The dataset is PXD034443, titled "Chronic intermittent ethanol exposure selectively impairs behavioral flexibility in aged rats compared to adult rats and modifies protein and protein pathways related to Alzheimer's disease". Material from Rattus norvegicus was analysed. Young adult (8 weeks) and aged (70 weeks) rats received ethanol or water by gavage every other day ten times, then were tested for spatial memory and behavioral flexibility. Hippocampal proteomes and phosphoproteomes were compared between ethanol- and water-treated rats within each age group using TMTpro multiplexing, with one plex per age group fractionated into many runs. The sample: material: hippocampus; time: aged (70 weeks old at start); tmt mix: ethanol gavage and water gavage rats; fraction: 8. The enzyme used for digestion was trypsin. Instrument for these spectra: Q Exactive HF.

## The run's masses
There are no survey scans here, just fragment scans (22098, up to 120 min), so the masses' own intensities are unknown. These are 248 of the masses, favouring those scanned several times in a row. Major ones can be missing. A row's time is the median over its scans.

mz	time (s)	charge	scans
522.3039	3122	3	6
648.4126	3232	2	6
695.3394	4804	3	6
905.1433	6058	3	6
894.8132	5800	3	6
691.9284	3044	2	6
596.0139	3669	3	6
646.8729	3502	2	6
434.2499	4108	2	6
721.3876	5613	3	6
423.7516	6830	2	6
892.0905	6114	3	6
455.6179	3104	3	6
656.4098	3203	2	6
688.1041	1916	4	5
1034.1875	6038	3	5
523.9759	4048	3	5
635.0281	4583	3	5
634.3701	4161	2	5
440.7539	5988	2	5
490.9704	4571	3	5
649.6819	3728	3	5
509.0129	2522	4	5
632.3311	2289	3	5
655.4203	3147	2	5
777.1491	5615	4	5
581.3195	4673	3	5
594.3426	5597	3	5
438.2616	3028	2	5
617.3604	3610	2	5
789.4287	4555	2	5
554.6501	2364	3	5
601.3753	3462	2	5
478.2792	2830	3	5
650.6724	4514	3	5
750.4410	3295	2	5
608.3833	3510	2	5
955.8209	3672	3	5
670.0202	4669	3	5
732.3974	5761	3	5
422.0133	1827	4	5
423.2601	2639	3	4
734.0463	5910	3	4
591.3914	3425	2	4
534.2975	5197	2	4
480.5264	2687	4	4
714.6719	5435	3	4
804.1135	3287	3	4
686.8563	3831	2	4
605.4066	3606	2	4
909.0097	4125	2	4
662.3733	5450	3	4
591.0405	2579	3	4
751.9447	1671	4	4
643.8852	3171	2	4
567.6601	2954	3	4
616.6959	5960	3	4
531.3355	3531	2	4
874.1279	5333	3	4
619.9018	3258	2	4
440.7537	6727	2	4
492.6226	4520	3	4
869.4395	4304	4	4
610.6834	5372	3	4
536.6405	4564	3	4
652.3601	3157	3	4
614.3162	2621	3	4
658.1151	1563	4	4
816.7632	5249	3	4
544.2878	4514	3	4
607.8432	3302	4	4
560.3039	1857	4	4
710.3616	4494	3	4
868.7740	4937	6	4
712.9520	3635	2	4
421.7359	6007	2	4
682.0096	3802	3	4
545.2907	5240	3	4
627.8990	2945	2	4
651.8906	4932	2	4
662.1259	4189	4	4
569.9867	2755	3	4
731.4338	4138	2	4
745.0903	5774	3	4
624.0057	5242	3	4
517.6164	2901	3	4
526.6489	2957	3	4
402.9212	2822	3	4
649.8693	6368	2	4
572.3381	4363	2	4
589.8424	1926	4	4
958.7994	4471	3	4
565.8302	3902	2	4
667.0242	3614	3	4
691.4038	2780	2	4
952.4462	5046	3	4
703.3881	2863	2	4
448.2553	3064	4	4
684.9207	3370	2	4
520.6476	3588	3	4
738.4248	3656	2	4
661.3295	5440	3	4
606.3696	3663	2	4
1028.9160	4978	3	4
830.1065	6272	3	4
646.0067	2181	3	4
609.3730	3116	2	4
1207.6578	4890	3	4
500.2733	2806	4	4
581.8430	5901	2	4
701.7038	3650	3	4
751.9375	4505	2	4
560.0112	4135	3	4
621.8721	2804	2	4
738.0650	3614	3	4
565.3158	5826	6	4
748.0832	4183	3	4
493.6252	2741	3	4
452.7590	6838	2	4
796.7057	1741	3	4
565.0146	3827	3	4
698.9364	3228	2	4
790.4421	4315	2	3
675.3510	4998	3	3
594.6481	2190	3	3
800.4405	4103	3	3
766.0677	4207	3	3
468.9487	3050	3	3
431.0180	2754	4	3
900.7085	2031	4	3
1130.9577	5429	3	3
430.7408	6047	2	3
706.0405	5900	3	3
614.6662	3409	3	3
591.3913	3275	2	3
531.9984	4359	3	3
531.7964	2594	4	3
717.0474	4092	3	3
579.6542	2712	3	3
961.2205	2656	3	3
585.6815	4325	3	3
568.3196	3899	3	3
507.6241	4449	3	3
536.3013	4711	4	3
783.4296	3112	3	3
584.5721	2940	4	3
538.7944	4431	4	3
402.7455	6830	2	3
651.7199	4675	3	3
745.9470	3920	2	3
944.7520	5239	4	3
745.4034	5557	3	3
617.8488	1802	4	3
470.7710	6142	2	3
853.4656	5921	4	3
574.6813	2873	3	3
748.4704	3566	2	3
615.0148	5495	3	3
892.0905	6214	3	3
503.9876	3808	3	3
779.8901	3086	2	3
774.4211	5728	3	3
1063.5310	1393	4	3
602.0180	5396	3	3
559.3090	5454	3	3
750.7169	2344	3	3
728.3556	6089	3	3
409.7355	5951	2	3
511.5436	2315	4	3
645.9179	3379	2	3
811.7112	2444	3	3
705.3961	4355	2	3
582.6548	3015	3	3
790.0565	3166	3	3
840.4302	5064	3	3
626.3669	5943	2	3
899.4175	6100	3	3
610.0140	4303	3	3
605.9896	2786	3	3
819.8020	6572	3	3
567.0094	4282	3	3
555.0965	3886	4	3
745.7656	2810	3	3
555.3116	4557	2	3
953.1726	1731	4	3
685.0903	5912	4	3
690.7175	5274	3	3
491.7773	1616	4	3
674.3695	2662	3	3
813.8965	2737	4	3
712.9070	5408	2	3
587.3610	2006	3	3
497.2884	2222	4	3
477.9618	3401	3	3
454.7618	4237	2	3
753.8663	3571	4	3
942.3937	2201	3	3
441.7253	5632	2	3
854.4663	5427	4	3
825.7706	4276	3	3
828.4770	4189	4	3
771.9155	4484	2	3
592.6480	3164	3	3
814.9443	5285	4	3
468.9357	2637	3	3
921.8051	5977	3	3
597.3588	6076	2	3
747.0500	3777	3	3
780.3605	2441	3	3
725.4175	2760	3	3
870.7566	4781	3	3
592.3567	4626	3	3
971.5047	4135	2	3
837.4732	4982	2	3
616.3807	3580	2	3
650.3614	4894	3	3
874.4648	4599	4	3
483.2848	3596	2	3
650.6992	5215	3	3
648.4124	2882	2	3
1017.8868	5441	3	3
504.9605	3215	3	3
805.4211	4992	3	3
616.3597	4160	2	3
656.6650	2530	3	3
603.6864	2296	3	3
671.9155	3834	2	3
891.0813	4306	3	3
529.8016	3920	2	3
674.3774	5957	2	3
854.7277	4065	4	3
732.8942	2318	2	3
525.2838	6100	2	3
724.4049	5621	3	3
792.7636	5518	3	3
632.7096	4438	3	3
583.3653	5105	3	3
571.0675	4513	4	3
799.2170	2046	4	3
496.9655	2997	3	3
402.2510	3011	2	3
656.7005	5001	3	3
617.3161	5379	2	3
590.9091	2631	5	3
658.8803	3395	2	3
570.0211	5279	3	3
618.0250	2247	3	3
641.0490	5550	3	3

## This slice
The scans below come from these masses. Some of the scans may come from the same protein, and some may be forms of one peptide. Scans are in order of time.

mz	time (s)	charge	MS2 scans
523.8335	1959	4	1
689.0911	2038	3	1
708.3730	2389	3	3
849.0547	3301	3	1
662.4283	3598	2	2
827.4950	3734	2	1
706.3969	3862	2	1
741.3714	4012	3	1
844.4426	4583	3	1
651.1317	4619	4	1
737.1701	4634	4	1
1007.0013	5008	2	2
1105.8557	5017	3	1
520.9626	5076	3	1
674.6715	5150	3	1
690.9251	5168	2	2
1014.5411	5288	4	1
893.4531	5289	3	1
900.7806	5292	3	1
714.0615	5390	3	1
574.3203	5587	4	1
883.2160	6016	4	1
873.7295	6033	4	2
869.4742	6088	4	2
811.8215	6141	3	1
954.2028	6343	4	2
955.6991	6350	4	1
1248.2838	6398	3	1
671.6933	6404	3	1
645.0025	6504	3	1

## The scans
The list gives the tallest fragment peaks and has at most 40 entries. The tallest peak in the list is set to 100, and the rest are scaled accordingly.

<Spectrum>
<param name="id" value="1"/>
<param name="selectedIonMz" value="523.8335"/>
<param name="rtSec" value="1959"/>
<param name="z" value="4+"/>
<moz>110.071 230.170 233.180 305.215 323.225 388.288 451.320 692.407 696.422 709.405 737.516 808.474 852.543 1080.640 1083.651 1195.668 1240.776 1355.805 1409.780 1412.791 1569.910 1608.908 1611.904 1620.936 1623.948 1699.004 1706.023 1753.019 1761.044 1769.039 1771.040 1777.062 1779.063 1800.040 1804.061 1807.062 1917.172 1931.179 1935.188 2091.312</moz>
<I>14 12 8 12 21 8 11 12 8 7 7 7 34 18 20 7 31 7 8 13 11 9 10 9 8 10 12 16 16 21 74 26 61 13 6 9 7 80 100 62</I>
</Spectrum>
Peptide: (+304.21)-K(+304.21)DK(+304.21)VEEK(+304.21)
P(correct): 90%
Ions assigned: {"451.32": "y1", "709.41": "y3", "808.47": "y4", "1240.78": "y5", "1355.81": "y6", "737.52": "b1", "852.54": "b2", "305.22": "intact tag"}

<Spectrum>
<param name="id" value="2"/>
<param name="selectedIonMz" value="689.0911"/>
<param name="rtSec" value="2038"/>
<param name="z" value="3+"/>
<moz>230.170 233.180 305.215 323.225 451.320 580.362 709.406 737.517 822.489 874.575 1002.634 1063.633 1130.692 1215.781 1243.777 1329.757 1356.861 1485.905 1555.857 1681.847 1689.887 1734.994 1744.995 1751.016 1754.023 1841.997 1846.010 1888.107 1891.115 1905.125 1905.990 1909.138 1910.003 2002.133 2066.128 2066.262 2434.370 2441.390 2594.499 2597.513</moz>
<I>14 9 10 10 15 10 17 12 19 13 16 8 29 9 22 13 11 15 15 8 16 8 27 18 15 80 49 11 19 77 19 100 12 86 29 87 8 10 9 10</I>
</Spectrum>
Peptide: (+304.21)-K(+304.21)HQQLLEEK(+304.21)
P(correct): 99%
Ions assigned: {"451.32": "y1", "580.36": "y2", "709.41": "y3", "822.49": "y4", "1063.63": "y6", "737.52": "b1", "874.58": "b2", "1002.63": "b3", "1130.69": "b4", "1243.78": "b5", "1356.86": "b6", "1485.91": "b7", "1215.78": "a5", "305.22": "intact tag"}

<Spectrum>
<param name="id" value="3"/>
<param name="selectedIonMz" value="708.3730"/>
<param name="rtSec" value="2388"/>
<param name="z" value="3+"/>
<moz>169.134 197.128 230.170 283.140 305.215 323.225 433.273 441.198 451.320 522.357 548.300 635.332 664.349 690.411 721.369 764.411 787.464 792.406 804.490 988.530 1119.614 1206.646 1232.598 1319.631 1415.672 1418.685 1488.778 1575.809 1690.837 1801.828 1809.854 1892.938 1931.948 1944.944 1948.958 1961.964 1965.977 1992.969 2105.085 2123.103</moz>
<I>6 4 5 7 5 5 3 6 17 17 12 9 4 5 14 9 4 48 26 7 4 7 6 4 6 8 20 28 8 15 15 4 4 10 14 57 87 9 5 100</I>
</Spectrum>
Peptide: (+304.21)-EETGAPVEDSPGQAK(+304.21)
P(correct): 99%
Ions assigned: {"451.32": "y1", "522.36": "y2", "804.49": "y5", "664.35": "b3", "721.37": "b4", "792.41": "b5", "988.53": "b7", "1232.60": "b9", "1319.63": "b10", "690.41": "y4-17", "787.46": "y5-17", "764.41": "a5", "2123.10": "precursor", "283.14": "int PGQ", "441.20": "int PVED", "305.22": "intact tag"}

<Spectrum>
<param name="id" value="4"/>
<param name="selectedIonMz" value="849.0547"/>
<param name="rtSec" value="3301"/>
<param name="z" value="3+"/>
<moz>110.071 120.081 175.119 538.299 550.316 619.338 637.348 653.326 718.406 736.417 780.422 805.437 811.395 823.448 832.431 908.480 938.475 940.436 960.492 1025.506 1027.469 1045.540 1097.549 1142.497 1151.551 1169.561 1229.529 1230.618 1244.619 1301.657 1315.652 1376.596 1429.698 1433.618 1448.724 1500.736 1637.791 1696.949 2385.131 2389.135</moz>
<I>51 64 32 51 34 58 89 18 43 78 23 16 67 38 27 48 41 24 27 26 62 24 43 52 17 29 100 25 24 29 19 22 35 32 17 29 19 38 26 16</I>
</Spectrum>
Peptide: (+304.21)-SSASVSDSSGFSDSESADSLYR
P(correct): 99%
Ions assigned: {"175.12": "y1", "538.30": "y4", "653.33": "y5", "811.40": "y7", "940.44": "y8", "1027.47": "y9", "1142.50": "y10", "1229.53": "y11", "1376.60": "y12", "1433.62": "y13", "550.32": "b3", "637.35": "b4", "736.42": "b5", "823.45": "b6", "938.48": "b7", "1025.51": "b8", "1169.56": "b10", "619.34": "b4-18", "718.41": "b5-18", "805.44": "b6-18", "1151.55": "b10-18", "120.08": "immonium F"}

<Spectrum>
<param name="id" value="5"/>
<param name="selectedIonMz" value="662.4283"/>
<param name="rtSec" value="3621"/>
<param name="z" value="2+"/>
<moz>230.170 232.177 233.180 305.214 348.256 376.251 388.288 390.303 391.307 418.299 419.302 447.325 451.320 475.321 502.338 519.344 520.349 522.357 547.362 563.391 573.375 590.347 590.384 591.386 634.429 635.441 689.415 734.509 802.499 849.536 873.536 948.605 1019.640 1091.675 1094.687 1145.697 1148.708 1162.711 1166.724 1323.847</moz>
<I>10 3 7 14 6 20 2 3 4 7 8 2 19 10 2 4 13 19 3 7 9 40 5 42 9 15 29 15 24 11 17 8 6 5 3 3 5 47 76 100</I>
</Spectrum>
Peptide: (+304.21)-AVDVLAK(+304.21)
P(correct): 99%
Ions assigned: {"451.32": "y1", "522.36": "y2", "635.44": "y3", "734.51": "y4", "849.54": "y5", "948.61": "y6", "376.25": "b1", "475.32": "b2", "590.35": "b3", "689.42": "b4", "802.50": "b5", "873.54": "b6", "348.26": "a1", "447.33": "a2", "1323.85": "precursor", "305.21": "intact tag"}

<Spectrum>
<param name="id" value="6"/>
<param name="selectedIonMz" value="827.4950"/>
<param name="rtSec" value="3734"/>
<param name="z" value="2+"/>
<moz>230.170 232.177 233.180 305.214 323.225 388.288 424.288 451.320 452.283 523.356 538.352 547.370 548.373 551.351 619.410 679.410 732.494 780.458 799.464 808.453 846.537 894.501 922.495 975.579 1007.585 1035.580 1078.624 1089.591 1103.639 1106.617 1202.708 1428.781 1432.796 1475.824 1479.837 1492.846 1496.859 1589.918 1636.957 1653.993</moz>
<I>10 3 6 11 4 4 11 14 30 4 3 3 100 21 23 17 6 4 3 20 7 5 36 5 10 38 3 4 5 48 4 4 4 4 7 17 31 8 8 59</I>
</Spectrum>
Peptide: (+304.21)-FVQENLAPK(+304.21)
P(correct): 99%
Ions assigned: {"451.32": "y1", "548.37": "y2", "619.41": "y3", "732.49": "y4", "846.54": "y5", "975.58": "y6", "1103.64": "y7", "1202.71": "y8", "452.28": "b1", "551.35": "b2", "679.41": "b3", "808.45": "b4", "922.50": "b5", "1035.58": "b6", "1106.62": "b7", "1089.59": "b7-17", "424.29": "a1", "523.36": "a2", "780.46": "a4", "894.50": "a5", "1007.59": "a6", "1078.62": "a7", "1653.99": "precursor", "305.21": "intact tag"}

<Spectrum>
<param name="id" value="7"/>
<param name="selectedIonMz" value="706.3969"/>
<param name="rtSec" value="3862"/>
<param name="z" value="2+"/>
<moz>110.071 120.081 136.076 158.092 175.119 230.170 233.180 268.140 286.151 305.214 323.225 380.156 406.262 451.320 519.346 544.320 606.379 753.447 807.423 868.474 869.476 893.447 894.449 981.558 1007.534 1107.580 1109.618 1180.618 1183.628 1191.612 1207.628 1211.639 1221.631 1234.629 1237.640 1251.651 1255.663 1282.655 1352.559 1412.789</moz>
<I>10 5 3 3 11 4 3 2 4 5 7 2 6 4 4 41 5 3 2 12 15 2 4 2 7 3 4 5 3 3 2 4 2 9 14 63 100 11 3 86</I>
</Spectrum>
Peptide: (+304.21)-TLSFDLQQR
P(correct): 99%
Ions assigned: {"175.12": "y1", "544.32": "y4", "893.45": "y7", "406.26": "b1", "519.35": "b2", "606.38": "b3", "753.45": "b4", "868.47": "b5", "981.56": "b6", "1109.62": "b7", "158.09": "y1-17", "286.15": "y2-17", "120.08": "immonium F", "305.21": "intact tag"}

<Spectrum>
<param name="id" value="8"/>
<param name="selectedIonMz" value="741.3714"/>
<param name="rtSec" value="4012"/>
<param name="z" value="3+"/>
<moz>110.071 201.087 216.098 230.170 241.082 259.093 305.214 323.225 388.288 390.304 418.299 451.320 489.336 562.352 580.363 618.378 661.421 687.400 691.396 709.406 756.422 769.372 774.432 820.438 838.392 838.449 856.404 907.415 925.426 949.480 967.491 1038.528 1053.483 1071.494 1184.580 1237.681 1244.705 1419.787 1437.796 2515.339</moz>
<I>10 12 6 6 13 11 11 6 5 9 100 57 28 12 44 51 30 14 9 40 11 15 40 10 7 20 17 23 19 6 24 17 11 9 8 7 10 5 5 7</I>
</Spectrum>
Peptide: (+304.21)-IAEC(+47.98)SSQLAEEEEK(+304.21)
P(correct): 90%
Ions assigned: {"451.32": "y1", "580.36": "y2", "709.41": "y3", "838.45": "y4", "967.49": "y5", "1038.53": "y6", "418.30": "b1", "489.34": "b2", "618.38": "b3", "769.37": "b4", "856.40": "b5", "1071.49": "b7", "1184.58": "b8", "562.35": "y2-18", "691.40": "y3-18", "820.44": "y4-18", "949.48": "y5-18", "838.39": "b5-18", "925.43": "b6-18", "1053.48": "b7-18", "390.30": "a1", "201.09": "int AE", "216.10": "int SQ", "241.08": "int EE-18", "259.09": "int EE", "305.21": "intact tag"}

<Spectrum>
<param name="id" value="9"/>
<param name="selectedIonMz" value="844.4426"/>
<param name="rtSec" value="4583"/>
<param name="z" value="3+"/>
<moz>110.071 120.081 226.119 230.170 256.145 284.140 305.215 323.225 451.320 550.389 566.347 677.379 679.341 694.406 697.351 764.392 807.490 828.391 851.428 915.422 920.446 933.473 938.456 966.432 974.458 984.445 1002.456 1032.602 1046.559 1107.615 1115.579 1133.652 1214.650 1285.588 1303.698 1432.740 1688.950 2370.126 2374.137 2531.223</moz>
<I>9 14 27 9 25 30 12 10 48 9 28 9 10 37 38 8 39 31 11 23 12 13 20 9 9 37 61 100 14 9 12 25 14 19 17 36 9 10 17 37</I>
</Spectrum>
Peptide: (+304.21)-GSM(+15.99)TMSSPWITPQLQDK(+304.21)
P(correct): 99%
Ions assigned: {"451.32": "y1", "566.35": "y2", "694.41": "y3", "807.49": "y4", "1032.60": "y6", "1133.65": "y7", "697.35": "b4", "828.39": "b5", "915.42": "b6", "1002.46": "b7", "1285.59": "b9", "677.38": "y3-17", "679.34": "b4-18", "764.39": "b5-64", "851.43": "b6-64", "938.46": "b7-64", "984.45": "b7-18", "974.46": "a7", "226.12": "int PQ", "256.15": "int PW-28", "284.14": "int PW", "305.22": "intact tag"}

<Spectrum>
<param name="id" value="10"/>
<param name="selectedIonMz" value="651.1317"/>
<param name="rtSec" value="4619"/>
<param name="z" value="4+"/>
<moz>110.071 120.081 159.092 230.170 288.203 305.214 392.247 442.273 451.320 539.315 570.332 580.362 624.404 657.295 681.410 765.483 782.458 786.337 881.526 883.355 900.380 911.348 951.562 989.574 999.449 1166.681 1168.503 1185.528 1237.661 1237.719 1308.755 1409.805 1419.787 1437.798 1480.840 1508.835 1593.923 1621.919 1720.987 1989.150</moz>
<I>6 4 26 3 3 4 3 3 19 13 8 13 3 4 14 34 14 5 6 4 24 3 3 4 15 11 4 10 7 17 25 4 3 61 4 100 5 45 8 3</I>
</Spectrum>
Peptide: (+304.21)-K(+304.21)GWGEAAEALVVTTEK(+304.21)
P(correct): 99%
Ions assigned: {"451.32": "y1", "580.36": "y2", "681.41": "y3", "782.46": "y4", "881.53": "y5", "1166.68": "b5", "1237.72": "b6", "1308.76": "b7", "1437.80": "b8", "1508.84": "b9", "1621.92": "b10", "1720.99": "b11", "1419.79": "b8-18", "1409.81": "a8", "1480.84": "a9", "1593.92": "a10", "159.09": "immonium W", "305.21": "intact tag"}
Likely co-fragmented peptide: (+304.21)-SFLIWVNEEDHTR (3+, m/z 650.67): b2 539.32, y5 657.30, b4 765.48, y6 786.34, y7 900.38, b5 951.56, y8 999.45, y9 1185.53

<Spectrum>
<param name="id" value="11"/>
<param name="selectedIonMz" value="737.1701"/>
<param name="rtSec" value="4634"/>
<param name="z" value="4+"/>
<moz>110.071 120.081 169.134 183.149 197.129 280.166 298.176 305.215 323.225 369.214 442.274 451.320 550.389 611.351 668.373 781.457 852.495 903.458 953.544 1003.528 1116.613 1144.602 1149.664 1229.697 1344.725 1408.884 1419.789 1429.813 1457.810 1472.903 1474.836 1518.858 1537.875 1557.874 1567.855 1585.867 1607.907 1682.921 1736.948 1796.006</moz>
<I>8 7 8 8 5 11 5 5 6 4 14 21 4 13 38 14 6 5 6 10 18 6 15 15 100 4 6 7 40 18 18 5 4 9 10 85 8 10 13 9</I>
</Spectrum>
Peptide: (+304.21)-HPPHTELLDLQPLPVTALGC(+57.02)K(+304.21) selected as M+1
P(correct): 99%
Ions assigned: {"451.32": "y1", "611.35": "y2", "668.37": "y3", "781.46": "y4", "852.50": "y5", "953.54": "y6", "1149.66": "y8", "442.27": "b1", "1003.53": "b6", "1116.61": "b7", "1229.70": "b8", "1344.73": "b9", "1457.81": "b10", "1585.87": "b11", "1682.92": "b12", "1796.01": "b13", "1567.86": "b11-18", "1429.81": "a10", "1557.87": "a11", "169.13": "int PV-28", "197.13": "int PV", "280.17": "int PVT-18", "298.18": "int PVT", "369.21": "int PVTA", "110.07": "immonium H", "305.22": "intact tag"}

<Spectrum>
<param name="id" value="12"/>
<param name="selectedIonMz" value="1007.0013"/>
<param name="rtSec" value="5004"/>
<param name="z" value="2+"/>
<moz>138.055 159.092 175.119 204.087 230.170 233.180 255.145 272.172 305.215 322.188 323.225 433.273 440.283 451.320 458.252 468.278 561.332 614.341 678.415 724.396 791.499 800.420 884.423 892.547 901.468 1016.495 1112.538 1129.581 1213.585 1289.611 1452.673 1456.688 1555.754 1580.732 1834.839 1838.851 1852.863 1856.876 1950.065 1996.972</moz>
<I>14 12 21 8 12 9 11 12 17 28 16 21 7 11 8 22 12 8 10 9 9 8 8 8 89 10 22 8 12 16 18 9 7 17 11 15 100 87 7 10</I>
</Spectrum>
Peptide: (+304.21)-QQYC(+57.02)LDTWGVWPR
P(correct): 99%
Ions assigned: {"175.12": "y1", "272.17": "y2", "458.25": "y3", "614.34": "y5", "800.42": "y6", "901.47": "y7", "1016.50": "y8", "1129.58": "y9", "1289.61": "y10", "1452.67": "y11", "1580.73": "y12", "433.27": "b1", "561.33": "b2", "724.40": "b3", "884.42": "b4", "1112.54": "b6", "1213.59": "b7", "1456.69": "b9", "1555.75": "b10", "255.15": "y2-17", "159.09": "immonium W", "305.22": "intact tag"}

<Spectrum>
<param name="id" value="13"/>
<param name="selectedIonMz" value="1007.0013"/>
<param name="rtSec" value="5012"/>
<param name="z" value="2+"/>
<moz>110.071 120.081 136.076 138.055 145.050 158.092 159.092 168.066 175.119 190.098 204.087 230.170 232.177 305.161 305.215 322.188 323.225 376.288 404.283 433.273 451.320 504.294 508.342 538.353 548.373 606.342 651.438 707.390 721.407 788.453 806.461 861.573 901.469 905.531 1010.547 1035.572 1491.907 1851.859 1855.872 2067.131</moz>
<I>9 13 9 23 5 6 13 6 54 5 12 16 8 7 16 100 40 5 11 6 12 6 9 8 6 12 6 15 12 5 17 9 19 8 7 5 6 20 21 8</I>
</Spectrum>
Same precursor as scan 12 and at about the same time. Recurring here: scan 12's b1, y1 and y7.
Peptide: (+304.21)-QQYC(+57.02)LDTWGVWPR
P(correct): 55%
Ions assigned: {"175.12": "y1", "901.47": "y7", "433.27": "b1", "158.09": "y1-17", "136.08": "immonium Y", "159.09": "immonium W", "305.22": "intact tag"}

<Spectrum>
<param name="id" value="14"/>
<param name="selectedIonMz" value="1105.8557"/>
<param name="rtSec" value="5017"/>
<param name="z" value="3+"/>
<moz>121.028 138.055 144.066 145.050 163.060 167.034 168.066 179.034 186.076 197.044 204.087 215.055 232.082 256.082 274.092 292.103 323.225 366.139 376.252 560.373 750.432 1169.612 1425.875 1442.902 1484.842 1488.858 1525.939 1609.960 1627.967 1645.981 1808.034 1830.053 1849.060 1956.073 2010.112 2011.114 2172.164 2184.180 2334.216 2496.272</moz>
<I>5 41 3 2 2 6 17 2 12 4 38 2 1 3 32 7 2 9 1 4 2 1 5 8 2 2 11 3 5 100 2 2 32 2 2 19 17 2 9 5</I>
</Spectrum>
Peptide: no reliable match

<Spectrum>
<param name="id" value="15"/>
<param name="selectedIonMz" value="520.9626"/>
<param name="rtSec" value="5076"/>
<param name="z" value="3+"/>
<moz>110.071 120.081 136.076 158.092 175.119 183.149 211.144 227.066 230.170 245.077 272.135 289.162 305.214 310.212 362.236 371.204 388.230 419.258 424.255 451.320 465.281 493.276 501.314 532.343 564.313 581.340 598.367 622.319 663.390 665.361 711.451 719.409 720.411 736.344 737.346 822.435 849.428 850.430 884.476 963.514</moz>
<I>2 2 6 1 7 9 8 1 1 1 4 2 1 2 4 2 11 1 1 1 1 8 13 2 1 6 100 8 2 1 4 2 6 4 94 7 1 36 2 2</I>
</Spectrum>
Peptide: (+304.21)-GMEDLIPLVNR
P(correct): 99%
Ions assigned: {"175.12": "y1", "289.16": "y2", "388.23": "y3", "501.31": "y4", "598.37": "y5", "711.45": "y6", "362.24": "b1", "493.28": "b2", "622.32": "b3", "737.35": "b4", "850.43": "b5", "963.51": "b6", "158.09": "y1-17", "272.14": "y2-17", "371.20": "y3-17", "581.34": "y5-17", "465.28": "a2", "822.44": "a5", "183.15": "int IP-28", "211.14": "int IP", "227.07": "int ED-18", "245.08": "int ED", "310.21": "int PLV", "424.26": "int PLVN", "305.21": "intact tag"}

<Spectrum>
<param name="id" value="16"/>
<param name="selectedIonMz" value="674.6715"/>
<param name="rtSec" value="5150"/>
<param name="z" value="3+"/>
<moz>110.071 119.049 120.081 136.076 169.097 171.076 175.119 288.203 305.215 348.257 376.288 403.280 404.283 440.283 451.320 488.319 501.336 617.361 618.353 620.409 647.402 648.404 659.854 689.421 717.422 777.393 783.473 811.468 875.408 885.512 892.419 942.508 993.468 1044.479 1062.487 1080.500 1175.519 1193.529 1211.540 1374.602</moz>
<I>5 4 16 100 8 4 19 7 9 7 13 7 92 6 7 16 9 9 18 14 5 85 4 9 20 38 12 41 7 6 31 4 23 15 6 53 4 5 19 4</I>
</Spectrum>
Peptide: (+304.21)-VPFYMSTDC(+57.02)ESILR
P(correct): 99%
Ions assigned: {"175.12": "y1", "288.20": "y2", "488.32": "y4", "617.36": "y5", "777.39": "y6", "892.42": "y7", "993.47": "y8", "1080.50": "y9", "1211.54": "y10", "1374.60": "y11", "404.28": "b1", "501.34": "b2", "648.40": "b3", "811.47": "b4", "942.51": "b5", "1062.49": "y9-18", "1193.53": "y10-18", "376.29": "a1", "620.41": "a3", "783.47": "a4", "120.08": "immonium F", "136.08": "immonium Y", "305.22": "intact tag"}

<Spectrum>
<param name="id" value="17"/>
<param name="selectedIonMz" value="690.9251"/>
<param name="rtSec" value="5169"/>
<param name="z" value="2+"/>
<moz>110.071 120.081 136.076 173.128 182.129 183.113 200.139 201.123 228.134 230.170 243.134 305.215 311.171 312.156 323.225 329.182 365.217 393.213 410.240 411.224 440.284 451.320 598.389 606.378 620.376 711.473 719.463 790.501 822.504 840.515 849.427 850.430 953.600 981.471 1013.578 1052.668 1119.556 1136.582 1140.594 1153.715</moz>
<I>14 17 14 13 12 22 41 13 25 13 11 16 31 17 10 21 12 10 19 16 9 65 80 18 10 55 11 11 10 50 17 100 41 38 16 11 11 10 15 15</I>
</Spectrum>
Peptide: QVTVLELFK(+304.21)
P(correct): 99%
Ions assigned: {"451.32": "y1", "598.39": "y2", "711.47": "y3", "840.52": "y4", "953.60": "y5", "1052.67": "y6", "1153.72": "y7", "228.13": "b2", "329.18": "b3", "822.50": "y4-18", "311.17": "b3-18", "312.16": "b3-17", "410.24": "b4-18", "411.22": "b4-17", "200.14": "a2", "173.13": "int VT-28", "183.11": "int VT-18", "201.12": "int VT", "243.13": "int LE", "120.08": "immonium F", "305.22": "intact tag"}

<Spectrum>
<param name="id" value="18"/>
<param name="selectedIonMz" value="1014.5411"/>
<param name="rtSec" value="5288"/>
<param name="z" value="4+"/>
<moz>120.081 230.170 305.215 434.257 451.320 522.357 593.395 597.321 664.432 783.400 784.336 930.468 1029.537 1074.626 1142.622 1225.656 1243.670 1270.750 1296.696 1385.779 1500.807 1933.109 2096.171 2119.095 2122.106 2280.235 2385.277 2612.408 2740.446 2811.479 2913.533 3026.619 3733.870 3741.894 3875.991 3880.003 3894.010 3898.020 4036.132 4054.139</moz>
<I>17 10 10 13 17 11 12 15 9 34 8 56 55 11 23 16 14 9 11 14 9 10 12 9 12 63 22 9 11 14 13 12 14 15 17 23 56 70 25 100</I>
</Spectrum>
Peptide: (+304.21)-EYWFVLTAENLSW(+15.99)YK(+304.21)DDEEK(+304.21)EK(+304.21)
P(correct): 70%
Ions assigned: {"451.32": "y1", "1270.75": "y5", "1385.78": "y6", "1500.81": "y7", "1933.11": "y8", "2096.17": "y9", "2385.28": "y11", "2612.41": "y13", "2913.53": "y16", "3026.62": "y17", "434.26": "b1", "597.32": "b2", "783.40": "b3", "930.47": "b4", "1029.54": "b5", "1142.62": "b6", "1243.67": "b7", "2280.24": "y10-18", "1225.66": "b7-18", "1296.70": "b8-18", "120.08": "immonium F", "305.22": "intact tag"}

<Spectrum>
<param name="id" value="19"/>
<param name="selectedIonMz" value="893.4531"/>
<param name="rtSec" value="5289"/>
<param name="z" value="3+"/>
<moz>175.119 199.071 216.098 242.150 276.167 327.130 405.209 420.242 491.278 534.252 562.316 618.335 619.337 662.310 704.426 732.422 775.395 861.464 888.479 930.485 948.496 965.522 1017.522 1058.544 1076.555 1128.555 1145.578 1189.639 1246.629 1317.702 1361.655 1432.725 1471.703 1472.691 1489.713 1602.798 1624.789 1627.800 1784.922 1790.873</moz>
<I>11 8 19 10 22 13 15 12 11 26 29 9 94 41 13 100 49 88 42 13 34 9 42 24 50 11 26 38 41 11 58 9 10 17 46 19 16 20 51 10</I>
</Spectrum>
Peptide: (+304.21)-DAAGLESQLQDTQELLQEETR
P(correct): 99%
Ions assigned: {"175.12": "y1", "276.17": "y2", "405.21": "y3", "534.25": "y4", "662.31": "y5", "775.40": "y6", "888.48": "y7", "1017.52": "y8", "1145.58": "y9", "1246.63": "y10", "1361.66": "y11", "1489.71": "y12", "1602.80": "y13", "420.24": "b1", "491.28": "b2", "562.32": "b3", "619.34": "b4", "732.42": "b5", "861.46": "b6", "948.50": "b7", "1076.56": "b8", "1189.64": "b9", "1317.70": "b10", "1432.73": "b11", "1790.87": "b14", "1128.56": "y9-17", "1471.70": "y12-18", "1472.69": "y12-17", "930.49": "b7-18", "1058.54": "b8-18", "704.43": "a5", "216.10": "int SQ", "242.15": "int QL"}

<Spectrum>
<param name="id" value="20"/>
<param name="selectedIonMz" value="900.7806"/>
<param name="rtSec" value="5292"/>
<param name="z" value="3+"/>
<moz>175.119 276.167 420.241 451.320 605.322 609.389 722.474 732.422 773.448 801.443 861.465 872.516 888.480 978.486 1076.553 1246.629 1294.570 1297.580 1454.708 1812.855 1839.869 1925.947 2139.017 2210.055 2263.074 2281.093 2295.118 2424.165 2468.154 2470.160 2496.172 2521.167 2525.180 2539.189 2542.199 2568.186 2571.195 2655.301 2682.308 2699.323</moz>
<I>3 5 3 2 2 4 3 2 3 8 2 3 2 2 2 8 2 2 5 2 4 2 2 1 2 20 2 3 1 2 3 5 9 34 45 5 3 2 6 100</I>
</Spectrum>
Compared with scan 19, this peptide measures about 21.98 Da heavier. Recurring here: that scan's b1, b5, b6, b8, y1, y2, y7 and y10. Shifted by that mass: scan 19's b11 to 1454.71, b14 to 1812.86.
Peptide: (+304.21)-DAAGLESQLQDTQELLQEETR and a sodium ion in place of a proton (+21.982 Da), position not fixed by the fragments
P(correct): 90%
Ions assigned: {"175.12": "y1", "276.17": "y2", "888.48": "y7", "1246.63": "y10", "1839.87": "y15", "2139.02": "y18", "2210.06": "y19", "2281.09": "y20", "420.24": "b1", "732.42": "b5", "861.47": "b6", "1076.55": "b8", "1454.71": "b11", "1812.86": "b14", "1925.95": "b15", "2263.07": "y20-18"}

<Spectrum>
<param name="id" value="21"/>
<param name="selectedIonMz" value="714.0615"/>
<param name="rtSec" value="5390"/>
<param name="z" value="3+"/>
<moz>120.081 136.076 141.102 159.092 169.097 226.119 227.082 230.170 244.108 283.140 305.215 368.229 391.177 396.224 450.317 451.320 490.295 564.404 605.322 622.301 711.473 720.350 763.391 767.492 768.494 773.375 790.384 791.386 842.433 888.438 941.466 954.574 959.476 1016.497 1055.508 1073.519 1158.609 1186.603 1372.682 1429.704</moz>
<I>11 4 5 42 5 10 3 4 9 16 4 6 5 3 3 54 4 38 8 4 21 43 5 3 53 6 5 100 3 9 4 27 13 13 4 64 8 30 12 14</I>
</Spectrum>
Peptide: (+304.21)-GQDDAPAGGIWGFIK(+304.21)
P(correct): 99%
Ions assigned: {"451.32": "y1", "564.40": "y2", "711.47": "y3", "768.49": "y4", "954.57": "y5", "490.30": "b2", "605.32": "b3", "720.35": "b4", "791.39": "b5", "888.44": "b6", "959.48": "b7", "1016.50": "b8", "1073.52": "b9", "1186.60": "b10", "1372.68": "b11", "1429.70": "b12", "773.38": "b5-18", "941.47": "b7-18", "1055.51": "b9-18", "763.39": "a5", "1158.61": "a10", "141.10": "int AP-28", "169.10": "int AP", "226.12": "int PAG", "244.11": "int WG", "283.14": "int PAGG", "391.18": "int WGF", "396.22": "int PAGGI", "120.08": "immonium F", "159.09": "immonium W", "305.22": "intact tag"}

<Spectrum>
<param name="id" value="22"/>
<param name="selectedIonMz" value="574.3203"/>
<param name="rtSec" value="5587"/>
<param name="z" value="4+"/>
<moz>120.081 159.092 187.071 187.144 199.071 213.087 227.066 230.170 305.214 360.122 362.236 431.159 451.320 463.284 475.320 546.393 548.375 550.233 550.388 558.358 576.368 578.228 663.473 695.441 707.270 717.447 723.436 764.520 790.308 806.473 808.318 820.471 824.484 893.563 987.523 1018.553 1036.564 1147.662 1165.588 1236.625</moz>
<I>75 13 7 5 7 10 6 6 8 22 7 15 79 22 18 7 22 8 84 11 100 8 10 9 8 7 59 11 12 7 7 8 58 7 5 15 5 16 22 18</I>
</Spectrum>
Peptide: (+304.21)-TGLFTPDM(+15.99)AFETIVK(+304.21)
P(correct): 99%
Ions assigned: {"451.32": "y1", "550.39": "y2", "663.47": "y3", "764.52": "y4", "893.56": "y5", "463.28": "b2", "576.37": "b3", "723.44": "b4", "824.48": "b5", "1036.56": "b7", "558.36": "b3-18", "806.47": "b5-18", "1018.55": "b7-18", "1165.59": "b8-18", "1236.63": "b9-18", "548.38": "a3", "695.44": "a4", "213.09": "int PD", "360.12": "int PDM(+15.99)", "431.16": "int PDM(+15.99)A", "578.23": "int PDM(+15.99)AF", "707.27": "int PDM(+15.99)AFE", "120.08": "immonium F", "305.21": "intact tag"}

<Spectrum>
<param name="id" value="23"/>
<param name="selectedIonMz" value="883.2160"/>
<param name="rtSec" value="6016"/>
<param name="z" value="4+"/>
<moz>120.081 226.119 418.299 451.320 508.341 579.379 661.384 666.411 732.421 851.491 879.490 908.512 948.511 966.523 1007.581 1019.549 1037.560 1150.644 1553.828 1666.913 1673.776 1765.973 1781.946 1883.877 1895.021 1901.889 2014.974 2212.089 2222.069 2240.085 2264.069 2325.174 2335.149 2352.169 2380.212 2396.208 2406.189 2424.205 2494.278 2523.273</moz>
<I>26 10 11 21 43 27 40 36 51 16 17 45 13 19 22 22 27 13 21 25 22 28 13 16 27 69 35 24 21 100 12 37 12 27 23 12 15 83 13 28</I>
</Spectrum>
Peptide: (+304.21)-LQDAFSAIGQNADLDLPQIAVVGGQSAGK(+304.21) and a calcium ion in place of two protons (+37.947 Da), position not fixed by the fragments
P(correct): 90%
Ions assigned: {"451.32": "y1", "508.34": "y2", "579.38": "y3", "666.41": "y4", "851.49": "y6", "908.51": "y7", "1007.58": "y8", "1781.95": "y15", "1895.02": "y16", "2380.21": "y21", "418.30": "b1", "661.38": "b3", "732.42": "b4", "879.49": "b5", "966.52": "b6", "1037.56": "b7", "1150.64": "b8", "1901.89": "b15", "2014.97": "b16", "2240.09": "b18", "2424.21": "b20", "2523.27": "b21", "948.51": "b6-18", "1019.55": "b7-18", "1883.88": "b15-18", "2222.07": "b18-18", "2335.15": "b19-18", "2406.19": "b20-18", "2212.09": "a18", "2396.21": "a20", "226.12": "int PQ", "120.08": "immonium F"}

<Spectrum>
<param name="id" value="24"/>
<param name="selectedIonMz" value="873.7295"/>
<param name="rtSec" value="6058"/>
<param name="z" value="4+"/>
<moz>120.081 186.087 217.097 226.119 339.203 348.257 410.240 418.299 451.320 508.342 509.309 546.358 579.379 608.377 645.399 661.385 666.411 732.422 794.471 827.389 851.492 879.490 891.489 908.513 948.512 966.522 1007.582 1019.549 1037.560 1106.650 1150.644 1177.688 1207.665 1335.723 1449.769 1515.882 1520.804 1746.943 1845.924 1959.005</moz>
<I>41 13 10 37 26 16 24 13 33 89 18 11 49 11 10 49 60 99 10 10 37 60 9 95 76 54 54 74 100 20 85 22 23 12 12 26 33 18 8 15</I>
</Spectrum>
Relative to scan 23, the neutral mass is about 37.95 Da lighter. Shared peaks include that scan's b8, y1, y2, y3, y4, y6, y7 and y8.
Peptide: (+304.21)-LQDAFSAIGQNADLDLPQIAVVGGQSAGK(+304.21)
P(correct): 99%
Ions assigned: {"451.32": "y1", "508.34": "y2", "579.38": "y3", "666.41": "y4", "794.47": "y5", "851.49": "y6", "908.51": "y7", "1007.58": "y8", "1106.65": "y9", "1177.69": "y10", "1515.88": "y13", "418.30": "b1", "546.36": "b2", "661.39": "b3", "732.42": "b4", "879.49": "b5", "966.52": "b6", "1037.56": "b7", "1150.64": "b8", "1207.67": "b9", "1335.72": "b10", "1449.77": "b11", "1520.80": "b12", "891.49": "y7-17", "948.51": "b6-18", "1019.55": "b7-18", "1845.92": "b15-18", "1959.01": "b16-18", "186.09": "int GQ", "226.12": "int PQ", "339.20": "int LPQ", "410.24": "int PQIA", "509.31": "int PQIAV", "608.38": "int PQIAVV", "120.08": "immonium F"}

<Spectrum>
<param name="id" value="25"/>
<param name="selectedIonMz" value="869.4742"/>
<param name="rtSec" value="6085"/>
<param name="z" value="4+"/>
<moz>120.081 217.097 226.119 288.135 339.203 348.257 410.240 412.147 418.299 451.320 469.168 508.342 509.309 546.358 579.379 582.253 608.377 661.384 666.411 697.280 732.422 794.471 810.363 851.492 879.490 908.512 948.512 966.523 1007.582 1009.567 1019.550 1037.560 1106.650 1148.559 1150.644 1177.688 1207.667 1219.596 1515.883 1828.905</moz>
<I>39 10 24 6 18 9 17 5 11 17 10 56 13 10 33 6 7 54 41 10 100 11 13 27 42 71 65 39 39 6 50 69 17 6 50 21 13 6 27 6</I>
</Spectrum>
Peptide: (+304.21)-LQDAFSAIGQN(-17.03)ADLDLPQIAVVGGQSAGK(+304.21)
P(correct): 45%
Other contenders: (+304.21)-LQDAFSAIGQ(-17.03)NADLDLPQIAVVGGQSAGK(+304.21) - 20%
The doubt is over which residue is modified.
Ions assigned for the leading candidate: {"451.32": "y1", "508.34": "y2", "579.38": "y3", "666.41": "y4", "794.47": "y5", "851.49": "y6", "908.51": "y7", "1007.58": "y8", "1106.65": "y9", "1177.69": "y10", "1515.88": "y13", "418.30": "b1", "546.36": "b2", "661.38": "b3", "732.42": "b4", "879.49": "b5", "966.52": "b6", "1037.56": "b7", "1150.64": "b8", "1207.67": "b9", "948.51": "b6-18", "1019.55": "b7-18", "1828.91": "b15-18", "1009.57": "a7", "226.12": "int PQ", "339.20": "int LPQ", "410.24": "int PQIA", "412.15": "int QN(-17.03)AD", "509.31": "int PQIAV", "608.38": "int PQIAVV", "120.08": "immonium F"}

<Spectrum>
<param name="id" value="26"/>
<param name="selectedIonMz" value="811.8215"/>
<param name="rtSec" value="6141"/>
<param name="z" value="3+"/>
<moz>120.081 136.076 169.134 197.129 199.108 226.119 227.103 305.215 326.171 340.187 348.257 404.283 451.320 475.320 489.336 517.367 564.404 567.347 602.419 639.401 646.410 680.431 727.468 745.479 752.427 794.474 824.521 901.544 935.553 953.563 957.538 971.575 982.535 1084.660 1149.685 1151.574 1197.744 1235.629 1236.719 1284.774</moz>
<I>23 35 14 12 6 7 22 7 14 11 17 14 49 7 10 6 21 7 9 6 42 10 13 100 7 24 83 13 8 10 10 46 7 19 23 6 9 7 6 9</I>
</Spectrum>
Peptide: (+304.21)-VLEVPELLSPVEPYLK(+304.21)
P(correct): 99%
Ions assigned: {"451.32": "y1", "564.40": "y2", "727.47": "y3", "824.52": "y4", "953.56": "y5", "1149.69": "y7", "1236.72": "y8", "404.28": "b1", "517.37": "b2", "646.41": "b3", "745.48": "b4", "971.58": "b6", "1084.66": "b7", "1197.74": "b8", "1284.77": "b9", "935.55": "y5-18", "169.13": "int VP-28", "197.13": "int VP", "199.11": "int PE-28", "227.10": "int PE", "326.17": "int EVP", "340.19": "int PEL", "136.08": "immonium Y", "305.22": "intact tag"}

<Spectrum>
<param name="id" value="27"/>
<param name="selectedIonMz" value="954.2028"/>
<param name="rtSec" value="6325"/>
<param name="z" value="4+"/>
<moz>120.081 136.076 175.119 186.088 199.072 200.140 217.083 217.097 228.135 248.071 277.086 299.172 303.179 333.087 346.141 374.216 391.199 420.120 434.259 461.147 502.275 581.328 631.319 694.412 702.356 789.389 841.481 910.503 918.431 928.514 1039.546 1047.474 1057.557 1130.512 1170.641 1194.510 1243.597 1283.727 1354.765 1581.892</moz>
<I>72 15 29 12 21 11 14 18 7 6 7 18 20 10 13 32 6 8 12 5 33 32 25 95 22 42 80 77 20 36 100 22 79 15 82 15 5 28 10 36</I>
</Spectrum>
Peptide: (+304.21)-EFIFSELLANLYSC(+57.02)GDQNTLM(+15.99)EESAEQAQR
P(correct): 99%
Ions assigned: {"175.12": "y1", "303.18": "y2", "374.22": "y3", "502.28": "y4", "631.32": "y5", "702.36": "y6", "789.39": "y7", "918.43": "y8", "1047.47": "y9", "1194.51": "y10", "434.26": "b1", "581.33": "b2", "694.41": "b3", "841.48": "b4", "928.51": "b5", "1057.56": "b6", "1170.64": "b7", "1283.73": "b8", "1354.77": "b9", "1581.89": "b11", "1130.51": "y10-64", "1243.60": "y11-64", "910.50": "b5-18", "1039.55": "b6-18", "186.09": "int AN", "199.07": "int SE-18", "200.14": "int NL-28", "217.08": "int SE", "228.14": "int NL", "248.07": "int SC(+57.02)", "277.09": "int M(+15.99)E", "299.17": "int LAN", "333.09": "int C(+57.02)GD", "391.20": "int NLY", "420.12": "int SC(+57.02)GD", "461.15": "int C(+57.02)GDQ", "120.08": "immonium F", "136.08": "immonium Y"}

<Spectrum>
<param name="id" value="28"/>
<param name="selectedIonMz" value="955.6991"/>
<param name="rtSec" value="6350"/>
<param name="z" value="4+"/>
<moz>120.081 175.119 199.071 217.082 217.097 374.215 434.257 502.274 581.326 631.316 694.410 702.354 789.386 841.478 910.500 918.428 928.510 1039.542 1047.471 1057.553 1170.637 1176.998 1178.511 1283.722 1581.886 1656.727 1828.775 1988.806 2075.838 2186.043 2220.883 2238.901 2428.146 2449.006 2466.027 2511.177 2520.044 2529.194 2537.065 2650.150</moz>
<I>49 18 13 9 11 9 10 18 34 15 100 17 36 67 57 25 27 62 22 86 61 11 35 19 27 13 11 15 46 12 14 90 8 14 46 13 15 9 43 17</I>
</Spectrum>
Relative to scan 27, the neutral mass is about 5.99 Da heavier. The peaks in common include scan 27's y1, y3, y4, y5, y6, y7, y8 and y9.
Peptide: (+304.21)-EFIFSELLANLYSC(+57.02)GDQNTLMEESAEQAQR with a sodium ion in place of a proton (+21.982 Da) (unlocalised)
P(correct): 90%
Ions assigned: {"175.12": "y1", "374.22": "y3", "502.27": "y4", "631.32": "y5", "702.35": "y6", "789.39": "y7", "918.43": "y8", "1047.47": "y9", "1178.51": "y10", "1828.78": "y16", "1988.81": "y17", "2075.84": "y18", "2238.90": "y19", "2466.03": "y21", "2537.07": "y22", "2650.15": "y23", "434.26": "b1", "581.33": "b2", "694.41": "b3", "841.48": "b4", "928.51": "b5", "1057.55": "b6", "1170.64": "b7", "1283.72": "b8", "1581.89": "b11", "2186.04": "b16", "2428.15": "b18", "2529.19": "b19", "2220.88": "y19-18", "2449.01": "y21-17", "2520.04": "y22-17", "910.50": "b5-18", "1039.54": "b6-18", "2511.18": "b19-18", "199.07": "int SE-18", "217.08": "int SE", "120.08": "immonium F"}

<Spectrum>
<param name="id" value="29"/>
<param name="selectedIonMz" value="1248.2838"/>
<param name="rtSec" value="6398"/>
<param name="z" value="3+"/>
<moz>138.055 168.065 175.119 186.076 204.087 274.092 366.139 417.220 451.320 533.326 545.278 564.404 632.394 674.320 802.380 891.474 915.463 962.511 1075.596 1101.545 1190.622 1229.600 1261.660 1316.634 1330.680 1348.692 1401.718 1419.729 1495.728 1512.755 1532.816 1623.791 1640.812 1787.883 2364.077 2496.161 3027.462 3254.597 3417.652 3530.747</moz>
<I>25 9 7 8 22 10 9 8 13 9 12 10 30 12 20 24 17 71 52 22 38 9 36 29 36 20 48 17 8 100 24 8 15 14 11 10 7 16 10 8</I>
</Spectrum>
Peptide: (+304.21)-DLVGSDALDASALMEYFQPVSQWLQEQNQR
P(correct): 99%
Ions assigned: {"175.12": "y1", "417.22": "y3", "545.28": "y4", "674.32": "y5", "802.38": "y6", "915.46": "y7", "1101.55": "y8", "1229.60": "y9", "1316.63": "y10", "1512.76": "y12", "1640.81": "y13", "1787.88": "y14", "533.33": "b2", "632.39": "b3", "891.47": "b6", "962.51": "b7", "1075.60": "b8", "1190.62": "b9", "1261.66": "b10", "1348.69": "b11", "1419.73": "b12", "1532.82": "b13", "1495.73": "y12-17", "1623.79": "y13-17", "1330.68": "b11-18", "1401.72": "b12-18"}

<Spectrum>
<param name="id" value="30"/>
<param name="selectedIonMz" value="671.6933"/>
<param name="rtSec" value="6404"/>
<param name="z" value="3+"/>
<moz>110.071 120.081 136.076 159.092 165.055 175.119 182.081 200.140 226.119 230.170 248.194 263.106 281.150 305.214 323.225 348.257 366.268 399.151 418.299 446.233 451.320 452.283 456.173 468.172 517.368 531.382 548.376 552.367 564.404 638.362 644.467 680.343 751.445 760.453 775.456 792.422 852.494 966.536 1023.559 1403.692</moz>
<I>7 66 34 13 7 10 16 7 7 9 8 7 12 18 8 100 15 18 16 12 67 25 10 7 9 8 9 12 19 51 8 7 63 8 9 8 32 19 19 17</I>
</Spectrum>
Peptide: (+304.21)-FWITNGPDADVLVVY
P(correct): 99%
Ions assigned: {"182.08": "y1", "281.15": "y2", "452.28": "b1", "638.36": "b2", "751.45": "b3", "852.49": "b4", "966.54": "b5", "1023.56": "b6", "1403.69": "b10-18", "399.15": "int PDAD", "120.08": "immonium F", "136.08": "immonium Y", "159.09": "immonium W", "305.21": "intact tag"}

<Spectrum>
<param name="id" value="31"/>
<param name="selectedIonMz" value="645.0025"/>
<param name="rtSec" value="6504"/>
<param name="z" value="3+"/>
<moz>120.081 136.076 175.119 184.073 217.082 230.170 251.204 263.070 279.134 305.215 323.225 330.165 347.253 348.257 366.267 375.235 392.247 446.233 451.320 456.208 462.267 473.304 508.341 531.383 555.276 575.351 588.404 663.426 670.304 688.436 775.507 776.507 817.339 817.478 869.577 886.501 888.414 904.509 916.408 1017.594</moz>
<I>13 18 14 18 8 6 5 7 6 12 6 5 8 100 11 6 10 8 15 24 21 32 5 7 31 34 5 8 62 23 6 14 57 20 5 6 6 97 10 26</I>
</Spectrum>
Peptide: (+304.21)-C(+47.98)VDM(+15.99)VISELISTVR
P(correct): 90%
Ions assigned: {"175.12": "y1", "375.24": "y3", "462.27": "y4", "575.35": "y5", "688.44": "y6", "817.48": "y7", "904.51": "y8", "1017.59": "y9", "456.21": "b1", "555.28": "b2", "670.30": "b3", "817.34": "b4", "916.41": "b5", "886.50": "y8-18", "888.41": "a5", "217.08": "int SE", "263.07": "int DM(+15.99)", "330.17": "int ISE", "305.22": "intact tag"}

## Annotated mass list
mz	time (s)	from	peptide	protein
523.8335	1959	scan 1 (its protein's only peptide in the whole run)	(+304.21)-K(+304.21)DK(+304.21)VEEK(+304.21)	Ptms (rests on one peptide)
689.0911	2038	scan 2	(+304.21)-K(+304.21)HQQLLEEK(+304.21)	Myh10
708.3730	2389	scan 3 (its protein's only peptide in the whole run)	(+304.21)-EETGAPVEDSPGQAK(+304.21)	Chgb (rests on one peptide)
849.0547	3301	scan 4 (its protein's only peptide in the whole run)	(+304.21)-SSASVSDSSGFSDSESADSLYR	Rgcc (rests on one peptide)
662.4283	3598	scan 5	(+304.21)-AVDVLAK(+304.21)	Mthfd1l
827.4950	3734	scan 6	(+304.21)-FVQENLAPK(+304.21)	Ivd
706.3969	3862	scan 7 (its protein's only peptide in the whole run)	(+304.21)-TLSFDLQQR	Necab2 (rests on one peptide)
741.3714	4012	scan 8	(+304.21)-IAEC(+47.98)SSQLAEEEEK(+304.21)	Myh10
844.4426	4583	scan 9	(+304.21)-GSM(+15.99)TMSSPWITPQLQDK(+304.21)	Mthfd1l
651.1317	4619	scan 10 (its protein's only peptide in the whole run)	(+304.21)-K(+304.21)GWGEAAEALVVTTEK(+304.21)	Sdk2 (rests on one peptide)
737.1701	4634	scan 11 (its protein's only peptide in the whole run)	(+304.21)-HPPHTELLDLQPLPVTALGC(+57.02)K(+304.21) selected as M+1	Ascc3 (rests on one peptide)
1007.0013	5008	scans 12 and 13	(+304.21)-QQYC(+57.02)LDTWGVWPR	Dpp7
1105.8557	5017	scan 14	no label	-
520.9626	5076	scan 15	(+304.21)-GMEDLIPLVNR	Dnm1
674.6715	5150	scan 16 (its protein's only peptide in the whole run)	(+304.21)-VPFYMSTDC(+57.02)ESILR	Mark4 (rests on one peptide)
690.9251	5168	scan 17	QVTVLELFK(+304.21)	Slc2a3
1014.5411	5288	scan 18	(+304.21)-EYWFVLTAENLSW(+15.99)YK(+304.21)DDEEK(+304.21)EK(+304.21) (uncertain)	Dnm1, if the peptide is right
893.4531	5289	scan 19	(+304.21)-DAAGLESQLQDTQELLQEETR	Myh10
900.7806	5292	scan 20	(+304.21)-DAAGLESQLQDTQELLQEETR with a sodium ion in place of a proton (+21.982 Da) (unlocalised)	Myh10
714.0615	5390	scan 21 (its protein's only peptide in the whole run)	(+304.21)-GQDDAPAGGIWGFIK(+304.21)	Prrc1 (rests on one peptide)
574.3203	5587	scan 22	(+304.21)-TGLFTPDM(+15.99)AFETIVK(+304.21)	a variant or close relative of Dnm1
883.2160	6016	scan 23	(+304.21)-LQDAFSAIGQNADLDLPQIAVVGGQSAGK(+304.21) with a calcium ion in place of two protons (+37.947 Da) (unlocalised)	Dnm1
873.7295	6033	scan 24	(+304.21)-LQDAFSAIGQNADLDLPQIAVVGGQSAGK(+304.21)	Dnm1
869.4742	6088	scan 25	(+304.21)-LQDAFSAIGQN(-17.03)ADLDLPQIAVVGGQSAGK(+304.21) (only a guess)	Dnm1, if the peptide is right
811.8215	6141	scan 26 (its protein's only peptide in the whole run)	(+304.21)-VLEVPELLSPVEPYLK(+304.21)	Msh3 (rests on one peptide)
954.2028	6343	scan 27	(+304.21)-EFIFSELLANLYSC(+57.02)GDQNTLM(+15.99)EESAEQAQR	Dnm1
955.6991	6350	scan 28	(+304.21)-EFIFSELLANLYSC(+57.02)GDQNTLMEESAEQAQR plus a sodium ion in place of a proton (+21.982 Da), site not determined	Dnm1
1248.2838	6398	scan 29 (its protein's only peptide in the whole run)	(+304.21)-DLVGSDALDASALMEYFQPVSQWLQEQNQR	Ace (rests on one peptide)
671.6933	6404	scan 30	(+304.21)-FWITNGPDADVLVVY	Ivd
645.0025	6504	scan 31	(+304.21)-C(+47.98)VDM(+15.99)VISELISTVR	a variant or close relative of Dnm1

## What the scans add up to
- Scans 2, 8, 19 and 20: 3 peptides of Myosin-10 (Myh10, Q9JLT0). These scans cover residues 881-889, 1008-1021 and 1309-1329 of its 1976 residues.
- Scans 5 and 9: 2 peptides of Monofunctional C1-tetrahydrofolate synthase, mitochondrial (Mthfd1l, B2GUZ3). These scans cover residues 243-259 and 372-378 of its 977 residues.
- Scans 6 and 30: 2 peptides of Isovaleryl-CoA dehydrogenase, mitochondrial (Ivd, P12007). These scans cover residues 57-65 and 195-209 of its 424 residues.
- Scans 15, 22, 23, 24, 27, 28 and 31: 5 peptides of Dynamin-1 (Dnm1, P21575) or of its close relatives. Scans 18 and 25 may belong here too.